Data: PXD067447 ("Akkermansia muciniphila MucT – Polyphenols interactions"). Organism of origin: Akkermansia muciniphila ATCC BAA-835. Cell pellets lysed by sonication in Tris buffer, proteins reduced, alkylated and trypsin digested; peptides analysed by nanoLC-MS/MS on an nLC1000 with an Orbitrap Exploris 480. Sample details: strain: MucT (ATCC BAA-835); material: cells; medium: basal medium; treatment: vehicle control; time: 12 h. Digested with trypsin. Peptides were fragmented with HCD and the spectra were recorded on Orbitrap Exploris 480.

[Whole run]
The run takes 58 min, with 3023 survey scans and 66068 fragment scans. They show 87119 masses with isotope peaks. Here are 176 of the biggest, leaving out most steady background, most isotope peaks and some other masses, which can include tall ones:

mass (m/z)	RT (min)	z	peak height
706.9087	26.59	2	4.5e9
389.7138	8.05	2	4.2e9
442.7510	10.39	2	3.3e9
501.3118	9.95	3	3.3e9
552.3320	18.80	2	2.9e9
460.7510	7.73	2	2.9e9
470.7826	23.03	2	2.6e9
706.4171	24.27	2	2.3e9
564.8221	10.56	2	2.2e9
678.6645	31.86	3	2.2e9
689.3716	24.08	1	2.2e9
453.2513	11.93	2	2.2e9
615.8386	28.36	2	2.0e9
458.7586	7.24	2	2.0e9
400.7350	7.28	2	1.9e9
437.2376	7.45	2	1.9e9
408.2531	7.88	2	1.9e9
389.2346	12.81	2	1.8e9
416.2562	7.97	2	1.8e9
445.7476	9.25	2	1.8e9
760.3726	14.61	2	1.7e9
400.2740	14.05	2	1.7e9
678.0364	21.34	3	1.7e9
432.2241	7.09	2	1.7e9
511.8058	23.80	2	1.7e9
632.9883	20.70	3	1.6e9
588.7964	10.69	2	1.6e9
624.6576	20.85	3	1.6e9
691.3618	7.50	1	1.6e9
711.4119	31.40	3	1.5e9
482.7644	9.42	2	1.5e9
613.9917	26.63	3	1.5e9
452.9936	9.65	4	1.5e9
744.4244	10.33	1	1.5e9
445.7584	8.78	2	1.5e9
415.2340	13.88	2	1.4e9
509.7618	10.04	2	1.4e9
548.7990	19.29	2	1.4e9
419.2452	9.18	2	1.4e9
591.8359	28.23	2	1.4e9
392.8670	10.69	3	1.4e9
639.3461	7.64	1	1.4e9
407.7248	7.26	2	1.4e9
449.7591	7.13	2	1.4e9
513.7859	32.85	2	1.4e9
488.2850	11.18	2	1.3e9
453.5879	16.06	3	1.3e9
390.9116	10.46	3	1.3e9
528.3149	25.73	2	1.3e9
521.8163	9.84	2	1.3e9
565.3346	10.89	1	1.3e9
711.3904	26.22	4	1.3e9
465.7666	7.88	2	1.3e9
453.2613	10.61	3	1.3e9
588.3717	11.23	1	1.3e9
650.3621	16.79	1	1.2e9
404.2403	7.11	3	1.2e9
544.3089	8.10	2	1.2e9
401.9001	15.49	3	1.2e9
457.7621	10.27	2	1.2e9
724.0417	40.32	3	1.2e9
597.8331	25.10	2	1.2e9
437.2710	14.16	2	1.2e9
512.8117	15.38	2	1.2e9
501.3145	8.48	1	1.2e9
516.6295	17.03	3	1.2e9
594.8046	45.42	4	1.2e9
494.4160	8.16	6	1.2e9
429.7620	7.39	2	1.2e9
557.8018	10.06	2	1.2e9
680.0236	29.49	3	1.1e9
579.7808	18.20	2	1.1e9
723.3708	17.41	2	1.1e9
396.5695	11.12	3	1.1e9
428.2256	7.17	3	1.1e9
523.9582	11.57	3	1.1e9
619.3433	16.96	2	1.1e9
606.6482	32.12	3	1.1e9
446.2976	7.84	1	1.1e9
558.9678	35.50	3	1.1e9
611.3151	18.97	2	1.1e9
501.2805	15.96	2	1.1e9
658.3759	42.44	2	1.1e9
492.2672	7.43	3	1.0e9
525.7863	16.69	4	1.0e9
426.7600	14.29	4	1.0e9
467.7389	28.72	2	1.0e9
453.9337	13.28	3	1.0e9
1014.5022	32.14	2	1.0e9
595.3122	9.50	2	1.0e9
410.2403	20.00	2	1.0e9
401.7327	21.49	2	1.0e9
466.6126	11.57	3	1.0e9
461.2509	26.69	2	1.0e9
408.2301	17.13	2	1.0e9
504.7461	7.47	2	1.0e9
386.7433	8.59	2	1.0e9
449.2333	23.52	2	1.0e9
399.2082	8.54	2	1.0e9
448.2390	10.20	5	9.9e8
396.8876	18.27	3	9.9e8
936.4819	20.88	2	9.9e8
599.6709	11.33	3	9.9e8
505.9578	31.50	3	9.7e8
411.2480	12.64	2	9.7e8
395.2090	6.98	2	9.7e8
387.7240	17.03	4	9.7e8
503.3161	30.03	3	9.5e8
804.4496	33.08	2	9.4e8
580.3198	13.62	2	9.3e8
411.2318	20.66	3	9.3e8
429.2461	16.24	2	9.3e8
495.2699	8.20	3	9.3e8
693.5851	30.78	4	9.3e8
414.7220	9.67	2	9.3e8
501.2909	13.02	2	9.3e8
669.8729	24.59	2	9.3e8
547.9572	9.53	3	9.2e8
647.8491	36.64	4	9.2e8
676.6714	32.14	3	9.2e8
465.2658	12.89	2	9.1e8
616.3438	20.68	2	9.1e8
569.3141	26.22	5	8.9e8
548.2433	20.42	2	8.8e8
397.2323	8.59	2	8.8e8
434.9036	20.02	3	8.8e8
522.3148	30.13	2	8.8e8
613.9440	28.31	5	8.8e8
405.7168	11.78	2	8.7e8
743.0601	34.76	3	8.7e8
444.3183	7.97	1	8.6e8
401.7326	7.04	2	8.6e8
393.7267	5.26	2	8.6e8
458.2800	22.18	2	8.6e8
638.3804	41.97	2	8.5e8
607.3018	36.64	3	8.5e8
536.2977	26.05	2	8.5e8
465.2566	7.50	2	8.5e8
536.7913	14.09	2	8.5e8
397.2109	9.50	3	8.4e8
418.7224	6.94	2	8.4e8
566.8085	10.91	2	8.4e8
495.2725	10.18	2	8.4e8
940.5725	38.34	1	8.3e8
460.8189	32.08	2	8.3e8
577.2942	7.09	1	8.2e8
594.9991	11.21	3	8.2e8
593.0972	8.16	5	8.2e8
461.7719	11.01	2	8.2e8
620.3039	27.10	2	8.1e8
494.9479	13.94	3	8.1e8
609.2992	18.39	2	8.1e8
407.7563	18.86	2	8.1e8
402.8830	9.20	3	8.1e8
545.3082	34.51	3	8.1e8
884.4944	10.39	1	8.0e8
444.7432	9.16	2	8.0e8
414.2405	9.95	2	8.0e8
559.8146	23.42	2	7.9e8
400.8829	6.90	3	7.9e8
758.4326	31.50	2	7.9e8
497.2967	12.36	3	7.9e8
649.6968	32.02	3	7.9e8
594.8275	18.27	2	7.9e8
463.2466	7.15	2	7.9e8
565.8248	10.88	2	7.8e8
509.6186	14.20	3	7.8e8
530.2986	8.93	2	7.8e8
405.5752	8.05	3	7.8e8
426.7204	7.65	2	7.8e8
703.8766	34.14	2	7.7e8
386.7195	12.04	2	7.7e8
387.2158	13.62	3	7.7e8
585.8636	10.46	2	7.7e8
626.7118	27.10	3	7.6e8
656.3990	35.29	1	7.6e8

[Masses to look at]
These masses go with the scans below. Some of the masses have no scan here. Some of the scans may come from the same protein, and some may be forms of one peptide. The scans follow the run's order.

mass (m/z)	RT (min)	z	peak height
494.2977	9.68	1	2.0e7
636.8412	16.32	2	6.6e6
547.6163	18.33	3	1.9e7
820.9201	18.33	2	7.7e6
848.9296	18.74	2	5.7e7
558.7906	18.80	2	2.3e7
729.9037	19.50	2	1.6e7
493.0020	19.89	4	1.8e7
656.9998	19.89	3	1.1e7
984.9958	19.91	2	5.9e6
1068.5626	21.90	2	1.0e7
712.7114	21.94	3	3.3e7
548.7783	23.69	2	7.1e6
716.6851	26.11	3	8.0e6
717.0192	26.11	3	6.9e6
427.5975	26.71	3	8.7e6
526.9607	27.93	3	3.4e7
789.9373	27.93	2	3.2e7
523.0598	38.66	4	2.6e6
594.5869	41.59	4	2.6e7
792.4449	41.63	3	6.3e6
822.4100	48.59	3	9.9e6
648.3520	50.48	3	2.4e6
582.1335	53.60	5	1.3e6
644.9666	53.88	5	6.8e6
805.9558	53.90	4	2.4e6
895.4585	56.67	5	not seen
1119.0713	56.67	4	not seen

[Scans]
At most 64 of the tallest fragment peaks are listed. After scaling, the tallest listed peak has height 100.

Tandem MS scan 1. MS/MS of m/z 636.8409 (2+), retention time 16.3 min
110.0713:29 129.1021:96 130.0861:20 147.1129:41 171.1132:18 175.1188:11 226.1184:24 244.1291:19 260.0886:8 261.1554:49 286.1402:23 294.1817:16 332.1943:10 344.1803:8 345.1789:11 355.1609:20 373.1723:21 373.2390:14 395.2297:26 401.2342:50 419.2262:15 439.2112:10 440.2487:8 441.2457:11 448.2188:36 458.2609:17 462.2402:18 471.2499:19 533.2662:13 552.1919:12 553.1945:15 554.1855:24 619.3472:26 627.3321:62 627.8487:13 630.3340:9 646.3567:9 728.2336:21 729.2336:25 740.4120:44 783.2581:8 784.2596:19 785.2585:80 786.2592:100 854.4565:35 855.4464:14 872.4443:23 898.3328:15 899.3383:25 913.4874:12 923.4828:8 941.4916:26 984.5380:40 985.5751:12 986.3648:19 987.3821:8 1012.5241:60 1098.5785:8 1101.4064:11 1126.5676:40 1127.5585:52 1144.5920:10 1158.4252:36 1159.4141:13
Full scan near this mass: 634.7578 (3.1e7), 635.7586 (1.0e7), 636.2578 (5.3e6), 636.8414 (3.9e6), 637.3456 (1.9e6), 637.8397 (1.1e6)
Putative peptide: RMIPEINSANK, secure
Annotated peaks: 129.10 (y_1-H2O), 130.09 (y_1-NH3), 147.11 (y_1), 244.13 (y_2-NH3), 261.16 (y_2), 332.19 (y_3), 373.24 (a_3), 401.23 (b_3), 419.23 (y_4), 462.24 (b_8-H2O 2+), 471.25 (b_8 2+), 533.27 (y_5), 627.33 (b_5), 646.36 (y_6), 740.41 (b_6), 854.46 (b_7), 872.44 (y_8), 913.49 (a_8), 923.48 (b_8-H2O), 941.49 (b_8), 1012.52 (b_9), 1098.58 (y_10-H2O), 1126.57 (b_10)

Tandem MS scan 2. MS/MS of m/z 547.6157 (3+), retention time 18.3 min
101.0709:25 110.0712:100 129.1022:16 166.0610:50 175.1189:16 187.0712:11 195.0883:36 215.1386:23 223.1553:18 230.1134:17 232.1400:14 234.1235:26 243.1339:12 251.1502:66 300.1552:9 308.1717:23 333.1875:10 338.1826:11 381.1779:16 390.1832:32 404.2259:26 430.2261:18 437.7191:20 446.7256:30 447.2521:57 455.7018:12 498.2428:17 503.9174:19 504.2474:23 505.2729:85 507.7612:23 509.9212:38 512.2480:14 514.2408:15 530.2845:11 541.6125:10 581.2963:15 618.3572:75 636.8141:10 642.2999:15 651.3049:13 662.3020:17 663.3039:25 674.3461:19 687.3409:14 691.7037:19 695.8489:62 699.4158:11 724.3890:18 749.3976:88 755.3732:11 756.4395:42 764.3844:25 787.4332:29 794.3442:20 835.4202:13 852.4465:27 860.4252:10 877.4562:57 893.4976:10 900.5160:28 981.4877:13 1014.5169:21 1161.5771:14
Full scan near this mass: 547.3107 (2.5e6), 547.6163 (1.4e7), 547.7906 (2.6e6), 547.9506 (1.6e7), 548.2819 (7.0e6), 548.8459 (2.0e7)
Putative peptide: IHTQFHQMLTATGR, secure
Annotated peaks: 101.07 (imm(Q)), 110.07 (imm(H)), 175.12 (y_1), 215.14 (internal LT), 223.16 (a_2), 230.11 (internal TQ), 232.14 (y_2), 251.15 (b_2), 333.19 (y_3), 404.23 (y_4), 430.23 (y_8-H2O 2+), 437.72 (b_7-H2O 2+), 446.73 (b_7 2+), 505.27 (y_5), 507.76 (y_9 2+), 509.92 (y_13 3+), 512.25 (b_8 2+), 514.24 (internal HTQF), 541.61 (precursor-H2O 3+), 581.30 (y_10 2+), 618.36 (y_6), 636.81 (y_11-NH3 2+), 687.34 (y_12-NH3 2+), 695.85 (y_12 2+), 749.40 (y_7), 755.37 (y_13-H2O 2+), 764.38 (b_6), 860.43 (y_8-NH3), 877.46 (y_8), 1014.52 (y_9), 1161.58 (y_10)
Apparently also in the isolation window: SLHGNISLPR/2 at m/z 547.31, with 338.18 (b_3), 699.42 (y_6), 756.44 (y_7), 893.50 (y_8)

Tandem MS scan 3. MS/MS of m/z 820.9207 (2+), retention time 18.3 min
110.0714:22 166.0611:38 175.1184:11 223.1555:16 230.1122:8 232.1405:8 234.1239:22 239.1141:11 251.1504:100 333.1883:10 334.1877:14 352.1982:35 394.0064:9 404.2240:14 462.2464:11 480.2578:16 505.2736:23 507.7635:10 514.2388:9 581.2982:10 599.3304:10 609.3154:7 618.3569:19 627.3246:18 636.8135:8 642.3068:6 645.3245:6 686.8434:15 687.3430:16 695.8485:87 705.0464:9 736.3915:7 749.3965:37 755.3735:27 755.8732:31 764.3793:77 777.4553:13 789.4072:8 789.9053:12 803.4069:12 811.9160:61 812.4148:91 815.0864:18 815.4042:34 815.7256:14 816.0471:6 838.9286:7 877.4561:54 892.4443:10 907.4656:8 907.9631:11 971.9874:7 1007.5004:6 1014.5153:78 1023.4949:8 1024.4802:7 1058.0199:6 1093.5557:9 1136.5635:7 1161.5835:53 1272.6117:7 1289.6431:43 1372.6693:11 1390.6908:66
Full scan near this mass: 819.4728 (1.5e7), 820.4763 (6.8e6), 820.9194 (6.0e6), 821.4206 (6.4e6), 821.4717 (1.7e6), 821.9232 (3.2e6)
Same neutral mass as scan 2, in a different charge state and at about the same time. Recurring here: scan 2's y_6, y_7, y_8, y_9, y_9 2+, y_10, y_10 2+ and y_12 2+.
Putative peptide: IHTQFHQMLTATGR, secure
Annotated peaks: 110.07 (imm(H)), 175.12 (y_1), 223.16 (a_2), 230.11 (internal TQ), 232.14 (y_2), 239.11 (internal HT), 251.15 (b_2), 333.19 (y_3), 334.19 (b_3-H2O), 352.20 (b_3), 404.22 (y_4), 462.25 (b_4-H2O), 480.26 (b_4), 505.27 (y_5), 507.76 (y_9 2+), 514.24 (internal HTQF), 581.30 (y_10 2+), 599.33 (a_5), 609.32 (b_5-H2O), 618.36 (y_6), 627.32 (b_5), 636.81 (y_11-NH3 2+), 645.32 (y_11 2+), 686.84 (y_12-H2O 2+), 687.34 (y_12-H2O 2+ 13C), 695.85 (y_12 2+), 736.39 (a_6), 749.40 (y_7), 755.37 (y_13-H2O 2+), 755.87 (y_13-H2O 2+ 13C), 764.38 (b_6), 811.92 (precursor-H2O 2+), 812.41 (precursor-NH3 2+), 877.46 (y_8), 892.44 (b_7), 1014.52 (y_9), 1136.56 (b_9), 1161.58 (y_10), 1272.61 (y_11-NH3), 1289.64 (y_11), 1372.67 (y_12-H2O), 1390.69 (y_12)

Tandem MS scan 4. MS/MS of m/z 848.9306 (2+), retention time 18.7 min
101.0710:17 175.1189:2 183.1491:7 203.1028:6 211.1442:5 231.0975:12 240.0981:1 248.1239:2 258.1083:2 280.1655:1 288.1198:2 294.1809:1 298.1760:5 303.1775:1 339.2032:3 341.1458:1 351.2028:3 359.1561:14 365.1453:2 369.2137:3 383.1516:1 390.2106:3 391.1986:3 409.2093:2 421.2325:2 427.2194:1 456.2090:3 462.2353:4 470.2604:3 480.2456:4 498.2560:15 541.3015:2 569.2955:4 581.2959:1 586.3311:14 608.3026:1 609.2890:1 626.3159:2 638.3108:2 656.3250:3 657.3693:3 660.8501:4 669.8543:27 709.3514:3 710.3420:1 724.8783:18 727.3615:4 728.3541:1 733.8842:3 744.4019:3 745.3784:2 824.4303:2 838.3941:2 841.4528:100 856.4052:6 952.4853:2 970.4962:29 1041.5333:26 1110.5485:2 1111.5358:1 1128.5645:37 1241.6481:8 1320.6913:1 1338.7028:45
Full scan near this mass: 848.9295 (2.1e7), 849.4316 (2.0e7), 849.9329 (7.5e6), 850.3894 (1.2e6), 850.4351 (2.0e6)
Putative peptide: TEQPLSAEPSAPVSGAR, secure
Annotated peaks: 101.07 (imm(Q)), 175.12 (y_1), 183.15 (internal PL-CO), 203.10 (a_2), 211.14 (internal PL), 231.10 (b_2), 240.10 (internal EQ-H2O), 258.11 (internal EQ), 280.17 (internal PLS-H2O), 288.12 (internal SAE), 298.18 (internal PLS), 303.18 (y_3), 339.20 (internal QPL), 341.15 (b_3-H2O), 359.16 (b_3), 369.21 (internal PLSA), 390.21 (y_4), 421.23 (y_9 2+), 456.21 (b_4), 498.26 (internal PLSAE), 541.30 (a_5), 569.30 (b_5), 586.33 (y_6), 638.31 (b_6-H2O), 656.33 (b_6), 657.37 (y_7), 660.85 (y_14-H2O 2+), 669.85 (y_14 2+), 709.35 (b_7-H2O), 710.34 (b_7-NH3), 724.88 (y_15-H2O 2+), 727.36 (b_7), 733.88 (y_15 2+), 744.40 (y_8), 824.43 (y_9-NH3), 838.39 (b_8-H2O), 841.45 (y_9), 856.41 (b_8), 952.49 (y_10-H2O), 970.50 (y_10), 1041.53 (y_11), 1110.55 (y_12-H2O), 1111.54 (b_11), 1128.56 (y_12), 1241.65 (y_13), 1320.69 (y_14-H2O), 1338.70 (y_14)

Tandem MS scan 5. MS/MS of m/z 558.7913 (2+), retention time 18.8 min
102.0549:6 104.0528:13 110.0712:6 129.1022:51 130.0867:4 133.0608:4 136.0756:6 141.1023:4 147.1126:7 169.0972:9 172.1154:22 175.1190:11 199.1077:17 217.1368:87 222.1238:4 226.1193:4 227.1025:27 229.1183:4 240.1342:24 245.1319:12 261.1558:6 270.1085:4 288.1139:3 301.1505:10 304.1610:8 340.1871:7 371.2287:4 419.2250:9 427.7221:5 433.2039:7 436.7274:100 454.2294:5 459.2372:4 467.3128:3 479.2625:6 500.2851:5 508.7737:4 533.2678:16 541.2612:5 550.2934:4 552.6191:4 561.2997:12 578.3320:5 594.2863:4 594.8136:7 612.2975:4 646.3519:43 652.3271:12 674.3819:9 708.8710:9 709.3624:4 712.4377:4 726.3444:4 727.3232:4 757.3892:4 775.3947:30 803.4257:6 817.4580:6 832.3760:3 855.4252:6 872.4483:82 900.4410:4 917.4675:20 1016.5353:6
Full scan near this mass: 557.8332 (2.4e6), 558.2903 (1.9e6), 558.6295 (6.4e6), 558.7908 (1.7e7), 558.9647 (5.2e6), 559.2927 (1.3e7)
Relative to scan 1, this peptide measures about 156.10 Da lighter. Shared peaks include scan 1's y_1, y_2, y_4, y_5, y_6 and y_8. Moved by the same mass: that scan's b_3 to 245.13 (b_2 here).
Putative peptide: MIPEINSANK, secure
Annotated peaks: 102.05 (imm(E)), 104.05 (imm(M)), 129.10 (y_1-H2O), 130.09 (y_1-NH3), 147.11 (y_1), 199.11 (internal PE-CO), 217.14 (a_2), 227.10 (internal PE), 245.13 (b_2), 261.16 (y_2), 340.19 (internal IPE), 419.23 (y_4), 427.72 (y_8-H2O 2+), 436.73 (y_8 2+), 454.23 (internal PEIN), 533.27 (y_5), 541.26 (internal PEINS), 612.30 (internal PEINSA), 646.35 (y_6), 757.39 (y_7-H2O), 775.39 (y_7), 855.43 (y_8-NH3), 872.45 (y_8)
Apparently also in the isolation window: EKIDATVNELKEER/3 at m/z 558.63, with 175.12 (y_1), 304.16 (y_2), 371.23 (b_3), 433.20 (y_3), 561.30 (y_4), 674.38 (y_5), 803.43 (y_6), 917.47 (y_7), 1016.54 (y_8)

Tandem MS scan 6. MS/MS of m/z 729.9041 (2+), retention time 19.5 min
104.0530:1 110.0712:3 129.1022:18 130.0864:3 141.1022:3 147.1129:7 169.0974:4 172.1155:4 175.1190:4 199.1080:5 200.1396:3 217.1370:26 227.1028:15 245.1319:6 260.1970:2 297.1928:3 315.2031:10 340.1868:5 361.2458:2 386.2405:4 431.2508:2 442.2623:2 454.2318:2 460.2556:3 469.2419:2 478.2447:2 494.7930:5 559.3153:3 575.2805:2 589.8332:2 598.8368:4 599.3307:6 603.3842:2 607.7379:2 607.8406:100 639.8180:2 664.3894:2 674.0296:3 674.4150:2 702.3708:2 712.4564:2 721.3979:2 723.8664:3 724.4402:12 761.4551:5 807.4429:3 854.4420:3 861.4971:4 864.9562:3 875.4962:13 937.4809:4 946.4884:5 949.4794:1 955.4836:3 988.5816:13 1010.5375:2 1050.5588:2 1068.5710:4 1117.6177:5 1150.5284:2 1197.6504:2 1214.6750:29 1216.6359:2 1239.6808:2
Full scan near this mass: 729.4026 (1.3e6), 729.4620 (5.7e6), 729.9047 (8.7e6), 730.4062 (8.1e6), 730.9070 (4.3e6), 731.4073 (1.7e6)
Compared with scan 5, this peptide measures about 342.23 Da heavier. The peaks in common include that scan's b_2 and y_1. Shifted by that mass: that scan's y_2 to 603.38 (y_5 here), y_4 to 761.46 (y_7 here), y_5 to 875.50 (y_8 here), y_6 to 988.58 (y_9 here), y_7 to 1117.62 (y_10 here).
Putative peptide: MIPEINSANKTIK, secure
Annotated peaks: 104.05 (imm(M)), 129.10 (y_1-H2O), 130.09 (y_1-NH3), 147.11 (y_1), 199.11 (internal PE-CO), 217.14 (a_2), 227.10 (internal PE), 245.13 (b_2), 260.20 (y_2), 340.19 (internal IPE), 361.25 (y_3), 454.23 (internal PEIN), 494.79 (y_9 2+), 559.32 (y_10 2+), 598.84 (y_11-H2O 2+), 599.33 (y_11-NH3 2+), 603.38 (y_5), 607.84 (y_11 2+), 664.39 (y_12 2+), 674.42 (y_6), 761.46 (y_7), 875.50 (y_8), 988.58 (y_9), 1117.62 (y_10), 1197.65 (y_11-NH3), 1214.68 (y_11)

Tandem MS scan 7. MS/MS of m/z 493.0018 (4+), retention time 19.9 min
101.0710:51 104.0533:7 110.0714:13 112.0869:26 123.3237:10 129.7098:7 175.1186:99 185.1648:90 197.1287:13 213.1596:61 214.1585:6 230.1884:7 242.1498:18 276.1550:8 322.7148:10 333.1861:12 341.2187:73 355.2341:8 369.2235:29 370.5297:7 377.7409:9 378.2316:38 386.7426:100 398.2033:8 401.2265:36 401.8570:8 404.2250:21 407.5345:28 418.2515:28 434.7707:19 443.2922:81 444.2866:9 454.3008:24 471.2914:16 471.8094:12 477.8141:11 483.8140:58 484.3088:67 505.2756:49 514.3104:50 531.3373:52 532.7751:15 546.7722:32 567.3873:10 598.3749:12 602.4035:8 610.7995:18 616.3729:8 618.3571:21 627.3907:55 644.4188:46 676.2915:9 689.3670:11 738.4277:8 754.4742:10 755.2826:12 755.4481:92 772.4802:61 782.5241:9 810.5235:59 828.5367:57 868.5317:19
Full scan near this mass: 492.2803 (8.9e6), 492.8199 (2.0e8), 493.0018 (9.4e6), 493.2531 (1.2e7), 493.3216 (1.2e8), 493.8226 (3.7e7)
Compared with scan 3, the neutral mass is about 328.15 Da heavier. Shared peaks include scan 3's y_1, y_3, y_4, y_5 and y_6.
Putative peptide: DGRIHTQFHQMLTATGR, probable
Annotated peaks: 101.07 (imm(Q)), 104.05 (imm(M)), 110.07 (imm(H)), 112.09 (imm(R-NH3)), 175.12 (y_1), 333.19 (y_3), 404.23 (y_4), 407.53 (b_10 3+), 505.28 (y_5), 546.77 (b_9 2+), 610.80 (b_10 2+), 618.36 (y_6)
Apparently also in the isolation window: VLQILSRR/2 at m/z 492.82, with 213.16 (b_2), 341.22 (b_3), 418.25 (y_3), 454.30 (b_4), 531.34 (y_4), 567.39 (b_5), 644.42 (y_5), 772.48 (y_6), 810.52 (b_7)

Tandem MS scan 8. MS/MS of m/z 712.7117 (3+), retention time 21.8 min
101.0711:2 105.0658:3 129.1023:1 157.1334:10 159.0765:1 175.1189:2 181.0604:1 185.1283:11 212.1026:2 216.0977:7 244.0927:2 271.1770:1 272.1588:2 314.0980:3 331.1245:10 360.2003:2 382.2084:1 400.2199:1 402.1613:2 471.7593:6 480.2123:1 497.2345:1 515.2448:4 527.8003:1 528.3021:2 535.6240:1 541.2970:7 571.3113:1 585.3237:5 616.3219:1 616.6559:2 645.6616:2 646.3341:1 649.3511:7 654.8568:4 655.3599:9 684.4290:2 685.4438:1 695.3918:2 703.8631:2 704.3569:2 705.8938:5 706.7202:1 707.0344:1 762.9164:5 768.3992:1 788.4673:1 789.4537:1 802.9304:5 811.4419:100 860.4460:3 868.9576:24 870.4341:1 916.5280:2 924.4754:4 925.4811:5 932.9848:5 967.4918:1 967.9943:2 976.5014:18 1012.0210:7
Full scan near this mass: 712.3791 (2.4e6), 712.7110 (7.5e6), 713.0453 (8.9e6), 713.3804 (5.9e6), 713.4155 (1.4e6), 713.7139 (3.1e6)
Putative peptide: LASQDPNLQNIPVRTEQGR, secure
Annotated peaks: 101.07 (imm(Q)), 157.13 (a_2), 159.08 (internal AS), 175.12 (y_1), 185.13 (b_2), 212.10 (internal PN), 216.10 (internal SQ), 244.09 (internal QD), 272.16 (b_3), 331.12 (internal SQD), 360.20 (y_3), 382.21 (b_4-H2O), 400.22 (b_4), 402.16 (internal ASQD), 471.76 (y_8 2+), 497.23 (b_5-H2O), 515.24 (b_5), 528.30 (y_9 2+), 585.32 (y_10 2+), 649.35 (y_11 2+), 705.89 (y_12 2+), 707.03 (precursor-NH3 3+), 762.92 (y_13 2+), 802.93 (y_14-NH3 2+), 811.44 (y_14 2+), 860.45 (y_15-NH3 2+), 868.96 (y_15 2+), 924.48 (y_16-NH3 2+), 925.48 (y_8-NH3), 932.98 (y_16 2+), 967.49 (b_9), 967.99 (y_17-NH3 2+), 976.50 (y_17 2+), 1012.02 (y_18 2+)

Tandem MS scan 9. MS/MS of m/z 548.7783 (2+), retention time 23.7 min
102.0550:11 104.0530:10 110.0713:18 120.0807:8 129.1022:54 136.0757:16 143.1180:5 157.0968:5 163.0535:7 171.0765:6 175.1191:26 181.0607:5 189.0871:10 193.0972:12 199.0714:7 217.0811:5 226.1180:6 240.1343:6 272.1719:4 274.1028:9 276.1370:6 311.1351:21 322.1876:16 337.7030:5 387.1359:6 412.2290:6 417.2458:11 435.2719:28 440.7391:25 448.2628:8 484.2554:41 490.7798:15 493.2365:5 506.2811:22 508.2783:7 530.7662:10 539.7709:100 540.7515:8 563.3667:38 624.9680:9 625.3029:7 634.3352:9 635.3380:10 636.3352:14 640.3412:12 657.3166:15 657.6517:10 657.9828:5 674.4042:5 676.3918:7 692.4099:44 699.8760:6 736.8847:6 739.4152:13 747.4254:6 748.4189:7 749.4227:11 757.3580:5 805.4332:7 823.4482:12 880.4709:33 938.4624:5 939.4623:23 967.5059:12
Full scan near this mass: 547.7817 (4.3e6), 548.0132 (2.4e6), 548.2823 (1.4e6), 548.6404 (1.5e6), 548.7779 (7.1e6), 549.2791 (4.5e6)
Putative peptide: ESGMEKLFR, secure
Annotated peaks: 102.06 (a_1), 104.05 (imm(M)), 120.08 (imm(F)), 175.12 (y_1), 189.09 (a_2), 199.07 (b_2-H2O), 217.08 (b_2), 274.10 (b_3), 322.19 (y_2), 337.70 (y_5-H2O 2+), 387.14 (b_4-H2O), 412.23 (y_6 2+), 435.27 (y_3), 440.74 (y_7 2+), 484.26 (y_8 2+), 539.77 (precursor-H2O 2+), 563.37 (y_4), 674.40 (y_5-H2O), 692.41 (y_5), 757.36 (b_7-H2O), 805.43 (y_6-H2O), 823.45 (y_6), 880.47 (y_7), 967.51 (y_8)

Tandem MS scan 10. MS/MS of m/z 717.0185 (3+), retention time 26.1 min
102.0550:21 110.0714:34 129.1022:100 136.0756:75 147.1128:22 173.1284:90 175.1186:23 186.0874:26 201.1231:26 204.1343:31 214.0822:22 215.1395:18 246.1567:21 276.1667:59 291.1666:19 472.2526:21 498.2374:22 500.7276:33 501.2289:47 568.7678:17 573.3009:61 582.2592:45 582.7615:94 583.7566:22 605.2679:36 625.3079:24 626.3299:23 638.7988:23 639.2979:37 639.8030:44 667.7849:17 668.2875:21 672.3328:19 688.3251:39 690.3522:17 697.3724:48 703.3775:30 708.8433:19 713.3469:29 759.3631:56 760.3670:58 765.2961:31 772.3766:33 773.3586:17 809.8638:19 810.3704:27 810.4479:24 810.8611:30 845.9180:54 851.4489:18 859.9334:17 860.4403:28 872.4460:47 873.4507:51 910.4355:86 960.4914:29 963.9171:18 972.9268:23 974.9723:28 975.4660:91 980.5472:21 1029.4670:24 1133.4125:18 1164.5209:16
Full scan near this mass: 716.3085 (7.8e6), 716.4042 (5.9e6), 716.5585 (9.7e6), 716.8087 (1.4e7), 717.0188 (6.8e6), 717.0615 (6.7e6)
Putative peptide: TVDDFRHEYIIADTPEAR via the M+1 peak, probable
Annotated peaks: 102.06 (imm(E)), 110.07 (imm(H)), 136.08 (imm(Y)), 173.13 (a_2), 175.12 (y_1), 201.12 (b_2), 246.16 (y_2), 472.25 (y_4), 500.73 (b_8 2+), 501.23 (b_8 2+ 13C), 573.30 (y_5), 582.26 (b_9 2+), 582.76 (b_9 2+ 13C), 638.80 (b_10 2+), 639.30 (b_10 2+ 13C), 639.80 (b_10 2+ 13C2), 688.33 (y_6), 759.36 (y_7), 760.37 (y_7 13C), 872.45 (y_8), 873.45 (y_8 13C)

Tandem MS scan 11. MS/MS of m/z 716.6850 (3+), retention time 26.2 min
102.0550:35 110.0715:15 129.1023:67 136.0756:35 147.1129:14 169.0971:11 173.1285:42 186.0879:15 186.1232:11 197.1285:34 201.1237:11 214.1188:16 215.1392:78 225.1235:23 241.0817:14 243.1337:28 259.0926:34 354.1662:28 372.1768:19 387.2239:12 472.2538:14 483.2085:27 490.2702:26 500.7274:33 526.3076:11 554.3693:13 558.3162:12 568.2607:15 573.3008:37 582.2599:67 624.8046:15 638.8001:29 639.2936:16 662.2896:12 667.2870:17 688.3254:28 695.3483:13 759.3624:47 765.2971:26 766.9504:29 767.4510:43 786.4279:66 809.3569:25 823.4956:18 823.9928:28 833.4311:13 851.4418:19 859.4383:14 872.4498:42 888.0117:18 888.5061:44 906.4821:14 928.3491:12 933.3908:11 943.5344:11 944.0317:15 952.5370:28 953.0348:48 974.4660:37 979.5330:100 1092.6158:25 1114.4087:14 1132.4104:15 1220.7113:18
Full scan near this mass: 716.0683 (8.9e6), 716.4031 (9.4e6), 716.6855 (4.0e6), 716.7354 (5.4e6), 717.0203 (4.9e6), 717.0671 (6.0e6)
Putative peptide: TVDDFRHEYIIADTPEAR, secure
Annotated peaks: 102.06 (imm(E)), 110.07 (imm(H)), 136.08 (imm(Y)), 173.13 (a_2), 201.12 (b_2), 472.25 (y_4), 500.73 (b_8 2+), 573.30 (y_5), 582.26 (b_9 2+), 638.80 (b_10 2+), 688.33 (y_6), 695.35 (b_11 2+), 759.36 (y_7), 859.44 (y_14 2+), 872.45 (y_8), 974.47 (y_16 2+)
Apparently also in the isolation window: ELEELVNVKIPENLHNKK/3 at m/z 716.07, with 147.11 (y_1), 243.13 (b_2), 372.18 (b_3), 526.31 (y_4), 979.53 (y_8), 1092.62 (y_9), 1220.71 (y_10)

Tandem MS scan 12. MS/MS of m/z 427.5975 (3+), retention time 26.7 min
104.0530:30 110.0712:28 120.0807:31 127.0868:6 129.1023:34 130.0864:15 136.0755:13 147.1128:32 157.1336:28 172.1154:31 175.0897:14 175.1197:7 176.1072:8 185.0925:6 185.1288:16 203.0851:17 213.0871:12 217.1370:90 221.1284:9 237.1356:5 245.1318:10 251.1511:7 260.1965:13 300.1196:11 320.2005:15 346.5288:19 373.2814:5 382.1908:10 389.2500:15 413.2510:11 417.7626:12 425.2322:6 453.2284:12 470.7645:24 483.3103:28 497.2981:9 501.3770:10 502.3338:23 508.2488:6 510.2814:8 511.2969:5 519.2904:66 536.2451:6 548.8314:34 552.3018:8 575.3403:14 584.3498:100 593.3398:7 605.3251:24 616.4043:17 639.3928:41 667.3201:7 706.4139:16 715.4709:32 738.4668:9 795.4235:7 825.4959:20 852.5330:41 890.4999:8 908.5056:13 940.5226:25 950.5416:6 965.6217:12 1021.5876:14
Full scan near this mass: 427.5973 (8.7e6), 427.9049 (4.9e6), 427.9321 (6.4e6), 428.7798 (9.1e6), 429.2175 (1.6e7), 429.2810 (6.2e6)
Putative peptide: IAMIHVDKLLK, secure
Annotated peaks: 104.05 (imm(M)), 110.07 (imm(H)), 129.10 (y_1-H2O), 130.09 (y_1-NH3), 147.11 (y_1), 157.13 (a_2), 175.09 (internal AM-CO), 185.13 (b_2), 203.09 (internal AM), 237.14 (internal HV), 251.15 (internal IH), 260.20 (y_2), 373.28 (y_3), 382.19 (internal MIH), 417.76 (y_7-H2O 2+), 453.23 (internal AMIH), 483.31 (y_8 2+), 501.38 (y_4), 511.30 (b_9 2+), 548.83 (y_9 2+), 575.34 (y_10-H2O 2+), 584.35 (y_10 2+), 616.40 (y_5), 715.47 (y_6), 852.53 (y_7), 890.50 (b_8-H2O), 908.51 (b_8), 965.62 (y_8), 1021.59 (b_9)
Apparently also in the isolation window: MIPDSVHLLTR/3 at m/z 427.90, with 175.12 (y_1), 245.13 (b_2), 389.25 (y_3), 502.33 (y_4), 639.39 (y_5), 738.47 (y_6), 825.50 (y_7), 940.52 (y_8)

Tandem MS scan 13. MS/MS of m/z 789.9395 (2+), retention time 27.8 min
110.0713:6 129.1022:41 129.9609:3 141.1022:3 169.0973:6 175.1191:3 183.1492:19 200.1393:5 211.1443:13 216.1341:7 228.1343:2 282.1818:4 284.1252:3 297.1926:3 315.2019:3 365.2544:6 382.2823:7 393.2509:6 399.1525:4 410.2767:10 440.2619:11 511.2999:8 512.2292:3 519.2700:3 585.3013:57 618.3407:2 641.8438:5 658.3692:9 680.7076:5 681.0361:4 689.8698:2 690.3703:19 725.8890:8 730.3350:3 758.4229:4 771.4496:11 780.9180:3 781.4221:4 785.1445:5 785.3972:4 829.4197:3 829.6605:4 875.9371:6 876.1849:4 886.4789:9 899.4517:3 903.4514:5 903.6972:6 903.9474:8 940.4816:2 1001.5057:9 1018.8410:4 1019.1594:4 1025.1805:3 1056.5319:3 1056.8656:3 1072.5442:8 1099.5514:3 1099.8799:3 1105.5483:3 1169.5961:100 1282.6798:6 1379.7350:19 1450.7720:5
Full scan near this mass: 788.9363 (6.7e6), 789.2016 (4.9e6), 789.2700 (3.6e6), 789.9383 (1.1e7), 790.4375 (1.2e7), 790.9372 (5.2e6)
Putative peptide: KAPLPADDLFAPAPR, secure
Annotated peaks: 141.10 (internal AP-CO), 169.10 (internal AP), 175.12 (y_1), 183.15 (internal PL-CO), 200.14 (b_2), 211.14 (internal PL), 282.18 (internal APL), 284.13 (internal PAD), 297.19 (b_3), 382.28 (a_4), 393.25 (b_4-NH3), 399.15 (internal PADD), 410.28 (b_4), 440.26 (y_4), 511.30 (y_5), 585.30 (y_11 2+), 641.84 (y_12 2+), 658.37 (y_6), 690.37 (y_13 2+), 725.89 (y_14 2+), 771.45 (y_7), 781.42 (precursor-NH3 2+), 886.48 (y_8), 1001.51 (y_9), 1072.54 (y_10), 1169.60 (y_11), 1282.68 (y_12), 1379.74 (y_13), 1450.77 (y_14)

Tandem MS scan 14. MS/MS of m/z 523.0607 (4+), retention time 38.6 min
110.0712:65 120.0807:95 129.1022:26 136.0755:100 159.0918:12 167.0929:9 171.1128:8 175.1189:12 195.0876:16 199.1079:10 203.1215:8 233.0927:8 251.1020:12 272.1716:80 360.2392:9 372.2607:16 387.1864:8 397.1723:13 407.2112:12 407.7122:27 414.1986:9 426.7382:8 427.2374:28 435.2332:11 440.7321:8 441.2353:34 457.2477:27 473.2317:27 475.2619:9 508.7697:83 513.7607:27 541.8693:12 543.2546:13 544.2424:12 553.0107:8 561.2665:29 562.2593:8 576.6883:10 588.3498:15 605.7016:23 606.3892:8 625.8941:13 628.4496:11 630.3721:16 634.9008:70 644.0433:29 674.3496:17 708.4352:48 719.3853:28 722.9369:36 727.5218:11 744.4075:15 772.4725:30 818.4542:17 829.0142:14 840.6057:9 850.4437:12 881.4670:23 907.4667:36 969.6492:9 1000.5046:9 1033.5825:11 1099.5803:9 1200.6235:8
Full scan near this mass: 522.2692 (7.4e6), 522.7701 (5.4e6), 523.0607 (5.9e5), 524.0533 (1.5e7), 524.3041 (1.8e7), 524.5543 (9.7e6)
Putative peptide: QLGDFLFGELELVKKPKK, secure
Annotated peaks: 120.08 (imm(F)), 129.10 (y_1-H2O), 372.26 (y_3), 397.17 (b_4-NH3), 414.20 (b_4), 541.87 (y_9 2+), 543.25 (b_5-H2O), 544.24 (b_5-NH3), 561.27 (b_5), 606.39 (y_10 2+), 625.89 (y_11-H2O 2+), 628.45 (y_5), 634.90 (y_11 2+), 674.35 (b_6), 708.44 (y_12 2+), 727.52 (y_6), 840.61 (y_7), 969.65 (y_8)
Apparently also in the isolation window: YDSALVGKLISKVMLDGKR/4 at m/z 524.05, with 175.12 (y_1), 475.26 (y_4), 588.35 (y_5), 719.39 (y_6), 818.45 (y_7), 1033.58 (y_9)

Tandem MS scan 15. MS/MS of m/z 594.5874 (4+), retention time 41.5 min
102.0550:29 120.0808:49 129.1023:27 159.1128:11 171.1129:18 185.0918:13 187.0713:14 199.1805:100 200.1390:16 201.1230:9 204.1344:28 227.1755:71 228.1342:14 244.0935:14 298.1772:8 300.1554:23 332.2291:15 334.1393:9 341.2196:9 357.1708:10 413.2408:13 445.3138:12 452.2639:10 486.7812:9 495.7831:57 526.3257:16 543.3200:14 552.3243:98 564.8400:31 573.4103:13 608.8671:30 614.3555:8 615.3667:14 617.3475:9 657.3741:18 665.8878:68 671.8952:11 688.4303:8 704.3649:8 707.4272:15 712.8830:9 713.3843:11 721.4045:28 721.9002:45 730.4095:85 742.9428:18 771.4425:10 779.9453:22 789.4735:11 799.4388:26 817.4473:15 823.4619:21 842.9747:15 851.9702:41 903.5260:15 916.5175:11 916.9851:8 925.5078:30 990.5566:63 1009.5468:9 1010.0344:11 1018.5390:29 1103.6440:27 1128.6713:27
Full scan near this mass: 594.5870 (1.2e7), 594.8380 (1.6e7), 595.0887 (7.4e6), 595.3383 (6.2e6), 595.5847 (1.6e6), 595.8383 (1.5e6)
Putative peptide: LLIGEFGSVENLLSNTDKLKGK, secure
Annotated peaks: 102.06 (imm(E)), 120.08 (imm(F)), 129.10 (y_1-H2O), 171.11 (internal IG), 187.07 (internal GE), 199.18 (a_2), 200.14 (internal NL-CO), 201.12 (internal LS), 204.13 (y_2), 227.18 (b_2), 228.13 (internal NL), 244.09 (internal EN), 300.16 (internal IGE), 332.23 (y_3), 334.14 (internal GEF), 341.22 (internal NLL), 413.24 (internal LIGE), 445.31 (y_4), 452.26 (y_8 2+), 486.78 (y_9-H2O 2+), 495.78 (y_9 2+), 526.33 (b_5), 543.32 (y_10-H2O 2+), 552.32 (y_10 2+), 573.41 (y_5), 608.87 (y_11 2+), 657.37 (y_12-NH3 2+), 665.89 (y_12 2+), 688.43 (y_6), 721.40 (y_13-H2O 2+), 721.90 (y_13-NH3 2+), 730.41 (b_7), 779.95 (y_14 2+), 799.44 (b_8-H2O), 817.45 (b_8), 823.46 (y_15 2+), 851.97 (y_16 2+), 903.53 (y_8), 916.52 (b_9), 916.99 (y_17-NH3 2+), 925.51 (y_17 2+), 990.56 (y_9), 1018.54 (y_19 2+), 1103.64 (y_10)

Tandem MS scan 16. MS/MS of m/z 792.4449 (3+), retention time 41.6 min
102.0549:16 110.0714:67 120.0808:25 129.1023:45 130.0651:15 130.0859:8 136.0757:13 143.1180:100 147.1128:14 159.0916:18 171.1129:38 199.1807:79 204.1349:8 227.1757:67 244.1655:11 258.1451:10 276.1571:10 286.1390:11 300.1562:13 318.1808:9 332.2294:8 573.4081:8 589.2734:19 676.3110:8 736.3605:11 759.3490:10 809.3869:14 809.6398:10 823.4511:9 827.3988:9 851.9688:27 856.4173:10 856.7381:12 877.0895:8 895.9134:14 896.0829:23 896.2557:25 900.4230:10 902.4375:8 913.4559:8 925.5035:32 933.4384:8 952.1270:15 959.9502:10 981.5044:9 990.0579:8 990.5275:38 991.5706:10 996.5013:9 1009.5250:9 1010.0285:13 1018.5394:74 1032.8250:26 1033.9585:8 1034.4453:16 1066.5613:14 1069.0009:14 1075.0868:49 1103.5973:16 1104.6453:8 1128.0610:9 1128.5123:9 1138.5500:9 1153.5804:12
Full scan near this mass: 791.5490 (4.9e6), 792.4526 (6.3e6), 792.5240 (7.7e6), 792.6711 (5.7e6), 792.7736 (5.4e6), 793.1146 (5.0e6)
Same neutral mass as scan 15, at another charge and at about the same time. Recurring here: that scan's b_2, y_2, y_3, y_5, y_15 2+, y_16 2+, y_17 2+ and y_19 2+.
Putative peptide: LLIGEFGSVENLLSNTDKLKGK, probable
Annotated peaks: 102.05 (imm(E)), 120.08 (imm(F)), 129.10 (y_1-H2O), 130.09 (y_1-NH3), 147.11 (y_1), 199.18 (a_2), 204.13 (y_2), 227.18 (b_2), 300.16 (internal IGE), 332.23 (y_3), 573.41 (y_5), 823.45 (y_15 2+), 851.97 (y_16 2+), 925.50 (y_17 2+), 981.50 (y_18-NH3 2+), 1009.53 (y_19-H2O 2+), 1010.03 (y_19-NH3 2+), 1018.54 (y_19 2+), 1066.56 (y_20-NH3 2+), 1075.09 (y_20 2+)

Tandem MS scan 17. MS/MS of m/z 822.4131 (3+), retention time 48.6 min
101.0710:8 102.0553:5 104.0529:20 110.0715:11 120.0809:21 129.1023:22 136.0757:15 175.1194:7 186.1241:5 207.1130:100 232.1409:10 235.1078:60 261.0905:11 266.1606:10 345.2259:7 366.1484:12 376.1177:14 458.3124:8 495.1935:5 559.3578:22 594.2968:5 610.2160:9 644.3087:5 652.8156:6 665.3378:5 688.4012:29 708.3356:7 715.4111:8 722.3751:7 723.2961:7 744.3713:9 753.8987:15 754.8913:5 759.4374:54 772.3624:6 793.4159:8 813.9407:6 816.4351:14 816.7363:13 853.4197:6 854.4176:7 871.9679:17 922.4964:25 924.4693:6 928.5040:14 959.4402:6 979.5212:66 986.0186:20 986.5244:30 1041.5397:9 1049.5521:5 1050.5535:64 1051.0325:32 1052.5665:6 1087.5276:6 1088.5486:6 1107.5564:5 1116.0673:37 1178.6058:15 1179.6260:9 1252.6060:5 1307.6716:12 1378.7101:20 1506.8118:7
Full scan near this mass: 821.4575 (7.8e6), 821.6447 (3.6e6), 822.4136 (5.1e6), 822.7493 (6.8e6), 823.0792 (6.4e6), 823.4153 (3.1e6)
Putative peptide: SFMEDLVHKAEQAGYAETLLGR, secure
Annotated peaks: 101.07 (imm(Q)), 102.06 (imm(E)), 104.05 (imm(M)), 110.07 (imm(H)), 120.08 (imm(F)), 136.08 (imm(Y)), 175.12 (y_1), 207.11 (a_2), 232.14 (y_2), 235.11 (b_2), 261.09 (internal ME), 266.16 (internal HK), 345.23 (y_3), 366.15 (b_3), 376.12 (internal MED), 458.31 (y_4), 495.19 (b_4), 559.36 (y_5), 610.22 (b_5), 644.31 (b_11 2+), 688.40 (y_6), 708.34 (b_12 2+), 723.30 (b_6), 753.90 (y_14 2+), 759.44 (y_7), 772.36 (b_14 2+), 816.74 (precursor-NH3 3+), 871.97 (y_16 2+), 922.50 (y_8), 928.50 (y_17 2+), 959.44 (b_8), 979.52 (y_9), 986.02 (y_18 2+), 986.52 (y_18 2+ 13C), 1041.54 (y_19-H2O 2+), 1050.55 (y_10), 1087.53 (b_9), 1107.56 (y_20-NH3 2+), 1116.07 (y_20 2+), 1178.61 (y_11), 1307.67 (y_12), 1378.71 (y_13), 1506.81 (y_14)

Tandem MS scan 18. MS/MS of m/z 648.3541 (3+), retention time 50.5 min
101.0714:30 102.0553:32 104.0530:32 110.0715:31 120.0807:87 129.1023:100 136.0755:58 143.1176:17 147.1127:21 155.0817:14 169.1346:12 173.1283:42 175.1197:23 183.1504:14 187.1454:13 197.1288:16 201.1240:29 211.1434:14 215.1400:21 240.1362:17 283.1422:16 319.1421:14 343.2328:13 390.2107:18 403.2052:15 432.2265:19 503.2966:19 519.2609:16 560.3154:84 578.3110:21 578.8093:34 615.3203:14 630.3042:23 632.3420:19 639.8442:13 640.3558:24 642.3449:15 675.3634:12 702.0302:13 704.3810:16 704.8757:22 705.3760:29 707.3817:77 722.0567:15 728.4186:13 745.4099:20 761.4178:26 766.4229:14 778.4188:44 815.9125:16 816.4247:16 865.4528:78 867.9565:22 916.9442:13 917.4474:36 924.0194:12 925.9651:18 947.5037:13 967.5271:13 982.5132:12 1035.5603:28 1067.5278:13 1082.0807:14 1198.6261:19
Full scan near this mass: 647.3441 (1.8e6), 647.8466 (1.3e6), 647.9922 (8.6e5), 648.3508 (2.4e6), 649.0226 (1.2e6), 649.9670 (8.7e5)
Putative peptide: TVNFGIIYGISAFGLSQR, secure
Annotated peaks: 101.07 (imm(Q)), 120.08 (imm(F)), 136.08 (imm(Y)), 173.13 (a_2), 175.12 (y_1), 201.12 (b_2), 319.14 (internal NFG), 390.21 (y_3), 432.23 (internal NFGI), 503.30 (y_4), 519.26 (b_5), 560.32 (y_5), 615.32 (b_6-NH3), 632.34 (b_6), 642.34 (precursor-H2O 3+), 704.38 (y_13-NH3 2+), 707.38 (y_6), 778.42 (y_7), 865.45 (y_8), 947.50 (b_9-H2O), 1035.56 (y_10), 1198.63 (y_11)

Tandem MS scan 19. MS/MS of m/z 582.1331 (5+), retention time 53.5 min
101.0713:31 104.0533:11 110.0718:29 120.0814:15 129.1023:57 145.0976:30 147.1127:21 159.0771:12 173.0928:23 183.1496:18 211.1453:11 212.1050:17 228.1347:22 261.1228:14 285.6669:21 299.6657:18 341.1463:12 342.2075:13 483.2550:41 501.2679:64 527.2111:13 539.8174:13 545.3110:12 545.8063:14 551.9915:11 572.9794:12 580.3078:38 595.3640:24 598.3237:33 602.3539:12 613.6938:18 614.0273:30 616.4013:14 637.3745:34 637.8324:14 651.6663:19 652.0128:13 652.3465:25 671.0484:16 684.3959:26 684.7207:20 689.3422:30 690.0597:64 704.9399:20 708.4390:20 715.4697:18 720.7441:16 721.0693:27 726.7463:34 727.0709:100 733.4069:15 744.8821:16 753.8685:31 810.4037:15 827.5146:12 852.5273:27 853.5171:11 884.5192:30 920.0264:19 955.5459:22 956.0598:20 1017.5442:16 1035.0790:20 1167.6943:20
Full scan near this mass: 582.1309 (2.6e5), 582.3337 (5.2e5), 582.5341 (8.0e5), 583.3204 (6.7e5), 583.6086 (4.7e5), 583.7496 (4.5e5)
Against scan 12, this peptide measures about 1625.86 Da heavier. Shared peaks include scan 12's y_1, y_5, y_6 and y_7.
Putative peptide: TAINTPIQGTAADMIKIAMIHVDKLLK, secure
Annotated peaks: 101.07 (imm(Q)), 104.05 (imm(M)), 110.07 (imm(H)), 129.10 (y_1-H2O), 145.10 (a_2), 147.11 (y_1), 159.08 (internal GT), 173.09 (b_2), 183.15 (internal PI-CO), 211.15 (internal PI), 228.13 (internal IN), 483.26 (b_5-H2O), 501.27 (b_5), 539.82 (y_9-H2O 2+), 580.31 (b_6-H2O), 598.32 (b_6), 613.69 (y_16 3+), 614.03 (y_16 3+ 13C), 616.40 (y_5), 637.37 (y_17 3+), 671.05 (y_18 3+), 690.06 (y_19 3+), 704.94 (y_12 2+), 715.47 (y_6), 852.53 (y_7), 884.52 (y_15 2+), 920.03 (y_16 2+), 955.55 (y_17 2+), 1167.69 (y_10)

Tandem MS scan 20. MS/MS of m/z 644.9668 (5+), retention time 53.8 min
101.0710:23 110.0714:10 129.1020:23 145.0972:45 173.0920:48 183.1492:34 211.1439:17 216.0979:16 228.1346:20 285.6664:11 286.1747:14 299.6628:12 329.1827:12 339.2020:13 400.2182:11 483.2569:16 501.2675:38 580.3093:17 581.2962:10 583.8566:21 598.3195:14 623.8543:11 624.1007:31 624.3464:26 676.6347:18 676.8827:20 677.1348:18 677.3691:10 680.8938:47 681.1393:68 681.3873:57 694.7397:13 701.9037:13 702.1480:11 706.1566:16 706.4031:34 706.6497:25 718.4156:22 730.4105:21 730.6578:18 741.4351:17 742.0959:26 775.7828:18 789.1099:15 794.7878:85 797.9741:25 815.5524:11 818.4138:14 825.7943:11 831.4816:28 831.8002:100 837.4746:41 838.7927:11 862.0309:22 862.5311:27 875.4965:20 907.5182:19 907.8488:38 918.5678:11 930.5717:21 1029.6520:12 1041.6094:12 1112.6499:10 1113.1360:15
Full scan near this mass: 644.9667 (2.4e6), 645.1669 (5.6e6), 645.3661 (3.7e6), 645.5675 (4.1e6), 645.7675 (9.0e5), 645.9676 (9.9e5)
Relative to scan 19, the neutral mass is about 314.17 Da heavier. The peaks in common include that scan's b_2, b_5 and b_6. Moved by the same mass, divided by the ion's charge: scan 19's y_5 to 930.57 (y_8 here), y_6 to 1029.65 (y_9 here), y_12 2+ to 862.03 (y_15 2+ here), y_15 2+ to 1041.61 (y_18 2+ here), y_16 3+ to 718.42 (y_19 3+ here).
Putative peptide: TAINTPIQGTAADMIKIAMIHVDKLLKGTR, secure
Annotated peaks: 101.07 (imm(Q)), 110.07 (imm(H)), 145.10 (a_2), 173.09 (b_2), 183.15 (internal PI-CO), 211.14 (internal PI), 216.10 (internal NT), 228.13 (internal IN), 286.17 (b_3), 329.18 (internal INT), 339.20 (internal PIQ), 400.22 (b_4), 483.26 (b_5-H2O), 501.27 (b_5), 580.31 (b_6-H2O), 581.30 (b_6-NH3), 583.86 (y_10 2+), 598.32 (b_6), 694.74 (y_18 3+), 718.42 (y_19 3+), 741.44 (y_13 2+), 742.10 (y_20 3+), 775.78 (y_21 3+), 794.79 (y_22 3+), 797.97 (y_14 2+), 815.55 (y_7), 837.47 (y_23 3+), 862.03 (y_15 2+), 862.53 (y_15 2+ 13C), 907.52 (y_25 3+), 907.85 (y_25 3+ 13C), 918.57 (y_16 2+), 930.57 (y_8), 1029.65 (y_9), 1041.61 (y_18 2+), 1112.65 (y_20 2+)

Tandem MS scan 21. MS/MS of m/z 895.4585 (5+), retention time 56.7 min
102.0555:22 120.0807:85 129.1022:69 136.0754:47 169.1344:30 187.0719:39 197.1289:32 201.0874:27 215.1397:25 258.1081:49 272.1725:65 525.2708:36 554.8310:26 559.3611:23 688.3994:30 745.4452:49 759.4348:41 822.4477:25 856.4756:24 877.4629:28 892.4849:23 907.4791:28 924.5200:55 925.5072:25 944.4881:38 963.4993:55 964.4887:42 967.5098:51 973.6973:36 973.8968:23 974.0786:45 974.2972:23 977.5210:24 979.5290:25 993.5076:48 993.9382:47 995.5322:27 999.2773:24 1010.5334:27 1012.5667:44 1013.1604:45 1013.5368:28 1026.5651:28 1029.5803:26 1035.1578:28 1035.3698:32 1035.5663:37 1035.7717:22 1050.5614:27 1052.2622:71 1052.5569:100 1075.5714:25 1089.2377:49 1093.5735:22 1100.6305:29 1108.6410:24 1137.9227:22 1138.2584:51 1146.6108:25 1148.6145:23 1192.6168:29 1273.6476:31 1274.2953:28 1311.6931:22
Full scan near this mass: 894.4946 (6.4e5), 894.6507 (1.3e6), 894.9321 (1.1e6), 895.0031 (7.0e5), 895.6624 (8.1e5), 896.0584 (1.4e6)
Against scan 17, this peptide measures about 2008.04 Da heavier. Recurring here: scan 17's y_5, y_6, y_7, y_9 and y_10.
Putative peptide: GEAATLIENYFTQFPVVKSFMEDLVHKAEQAGYAETLLGR, uncertain
Annotated peaks: 102.06 (imm(E)), 120.08 (imm(F)), 136.08 (imm(Y)), 187.07 (b_2), 258.11 (b_3), 525.27 (b_6-H2O), 559.36 (y_5), 688.40 (y_6), 759.43 (y_7), 963.50 (y_26 3+), 977.52 (y_18-NH3 2+), 979.53 (y_9), 1050.56 (y_10), 1137.92 (y_30 3+), 1138.26 (y_30 3+ 13C)

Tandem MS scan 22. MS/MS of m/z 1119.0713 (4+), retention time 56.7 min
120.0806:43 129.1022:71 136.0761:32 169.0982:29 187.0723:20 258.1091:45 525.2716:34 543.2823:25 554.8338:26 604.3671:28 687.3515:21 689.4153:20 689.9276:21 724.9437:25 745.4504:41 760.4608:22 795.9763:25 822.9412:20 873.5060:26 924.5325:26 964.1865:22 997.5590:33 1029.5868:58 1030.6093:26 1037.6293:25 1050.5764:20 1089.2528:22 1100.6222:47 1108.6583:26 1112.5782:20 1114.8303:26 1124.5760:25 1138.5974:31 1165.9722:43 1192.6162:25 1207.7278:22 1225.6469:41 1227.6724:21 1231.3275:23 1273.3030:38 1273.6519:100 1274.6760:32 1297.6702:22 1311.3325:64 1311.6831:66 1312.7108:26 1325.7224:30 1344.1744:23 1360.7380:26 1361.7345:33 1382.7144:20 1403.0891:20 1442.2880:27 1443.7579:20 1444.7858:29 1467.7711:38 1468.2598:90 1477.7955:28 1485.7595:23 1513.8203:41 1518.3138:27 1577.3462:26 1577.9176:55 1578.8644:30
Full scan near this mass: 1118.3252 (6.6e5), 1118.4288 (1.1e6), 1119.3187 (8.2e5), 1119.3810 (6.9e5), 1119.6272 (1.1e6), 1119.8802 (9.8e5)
Putative peptide: GEAATLIENYFTQFPVVKSFMEDLVHKAEQAGYAETLLGR, uncertain
Annotated peaks: 120.08 (imm(F)), 136.08 (imm(Y)), 187.07 (b_2), 258.11 (b_3), 525.27 (b_6-H2O), 543.28 (b_6), 1050.58 (y_10), 1114.83 (precursor-NH3 4+), 1273.30 (y_33 3+), 1444.79 (y_26 2+), 1518.31 (y_27 2+)

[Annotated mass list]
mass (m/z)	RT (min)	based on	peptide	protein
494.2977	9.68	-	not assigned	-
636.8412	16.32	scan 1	RMIPEINSANK	polA
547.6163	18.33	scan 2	IHTQFHQMLTATGR	polA
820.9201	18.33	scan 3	IHTQFHQMLTATGR	polA
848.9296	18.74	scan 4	TEQPLSAEPSAPVSGAR	polA
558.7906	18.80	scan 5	MIPEINSANK	polA
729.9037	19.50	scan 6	MIPEINSANKTIK	polA
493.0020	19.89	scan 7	DGRIHTQFHQMLTATGR	polA
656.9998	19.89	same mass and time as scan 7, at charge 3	DGRIHTQFHQMLTATGR	polA
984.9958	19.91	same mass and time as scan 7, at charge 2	DGRIHTQFHQMLTATGR	polA
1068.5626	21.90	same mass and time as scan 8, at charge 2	LASQDPNLQNIPVRTEQGR	polA
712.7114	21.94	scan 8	LASQDPNLQNIPVRTEQGR	polA
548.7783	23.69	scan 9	ESGMEKLFR	polA
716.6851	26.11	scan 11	TVDDFRHEYIIADTPEAR	polA
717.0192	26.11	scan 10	TVDDFRHEYIIADTPEAR via the M+1 peak	polA
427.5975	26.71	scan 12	IAMIHVDKLLK	polA
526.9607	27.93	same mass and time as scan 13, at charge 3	KAPLPADDLFAPAPR	polA
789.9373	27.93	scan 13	KAPLPADDLFAPAPR	polA
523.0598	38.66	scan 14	QLGDFLFGELELVKKPKK	polA
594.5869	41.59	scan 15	LLIGEFGSVENLLSNTDKLKGK	polA
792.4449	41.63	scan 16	LLIGEFGSVENLLSNTDKLKGK	polA
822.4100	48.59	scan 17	SFMEDLVHKAEQAGYAETLLGR	polA
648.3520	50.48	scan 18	TVNFGIIYGISAFGLSQR	polA
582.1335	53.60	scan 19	TAINTPIQGTAADMIKIAMIHVDKLLK	polA
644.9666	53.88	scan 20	TAINTPIQGTAADMIKIAMIHVDKLLKGTR	polA
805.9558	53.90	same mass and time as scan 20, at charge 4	TAINTPIQGTAADMIKIAMIHVDKLLKGTR	polA
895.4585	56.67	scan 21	GEAATLIENYFTQFPVVKSFMEDLVHKAEQAGYAETLLGR (uncertain)	polA, if the peptide is right
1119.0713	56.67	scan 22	GEAATLIENYFTQFPVVKSFMEDLVHKAEQAGYAETLLGR (uncertain)	polA, if the peptide is right

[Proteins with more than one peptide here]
- Scans 1, 2, 3, 4, 5, 6, 7, 8, 9, 10, 11, 12, 13, 14, 15, 16, 17, 18, 19 and 20: 17 peptides of DNA polymerase I (polA, B2UNN5). These scans cover residues 211-232, 302-333, 350-367, 535-543, 601-618, 669-704, 777-794, 818-839, 841-854 and 860-889 of its 945 residues. Scans 21 and 22 may belong here too.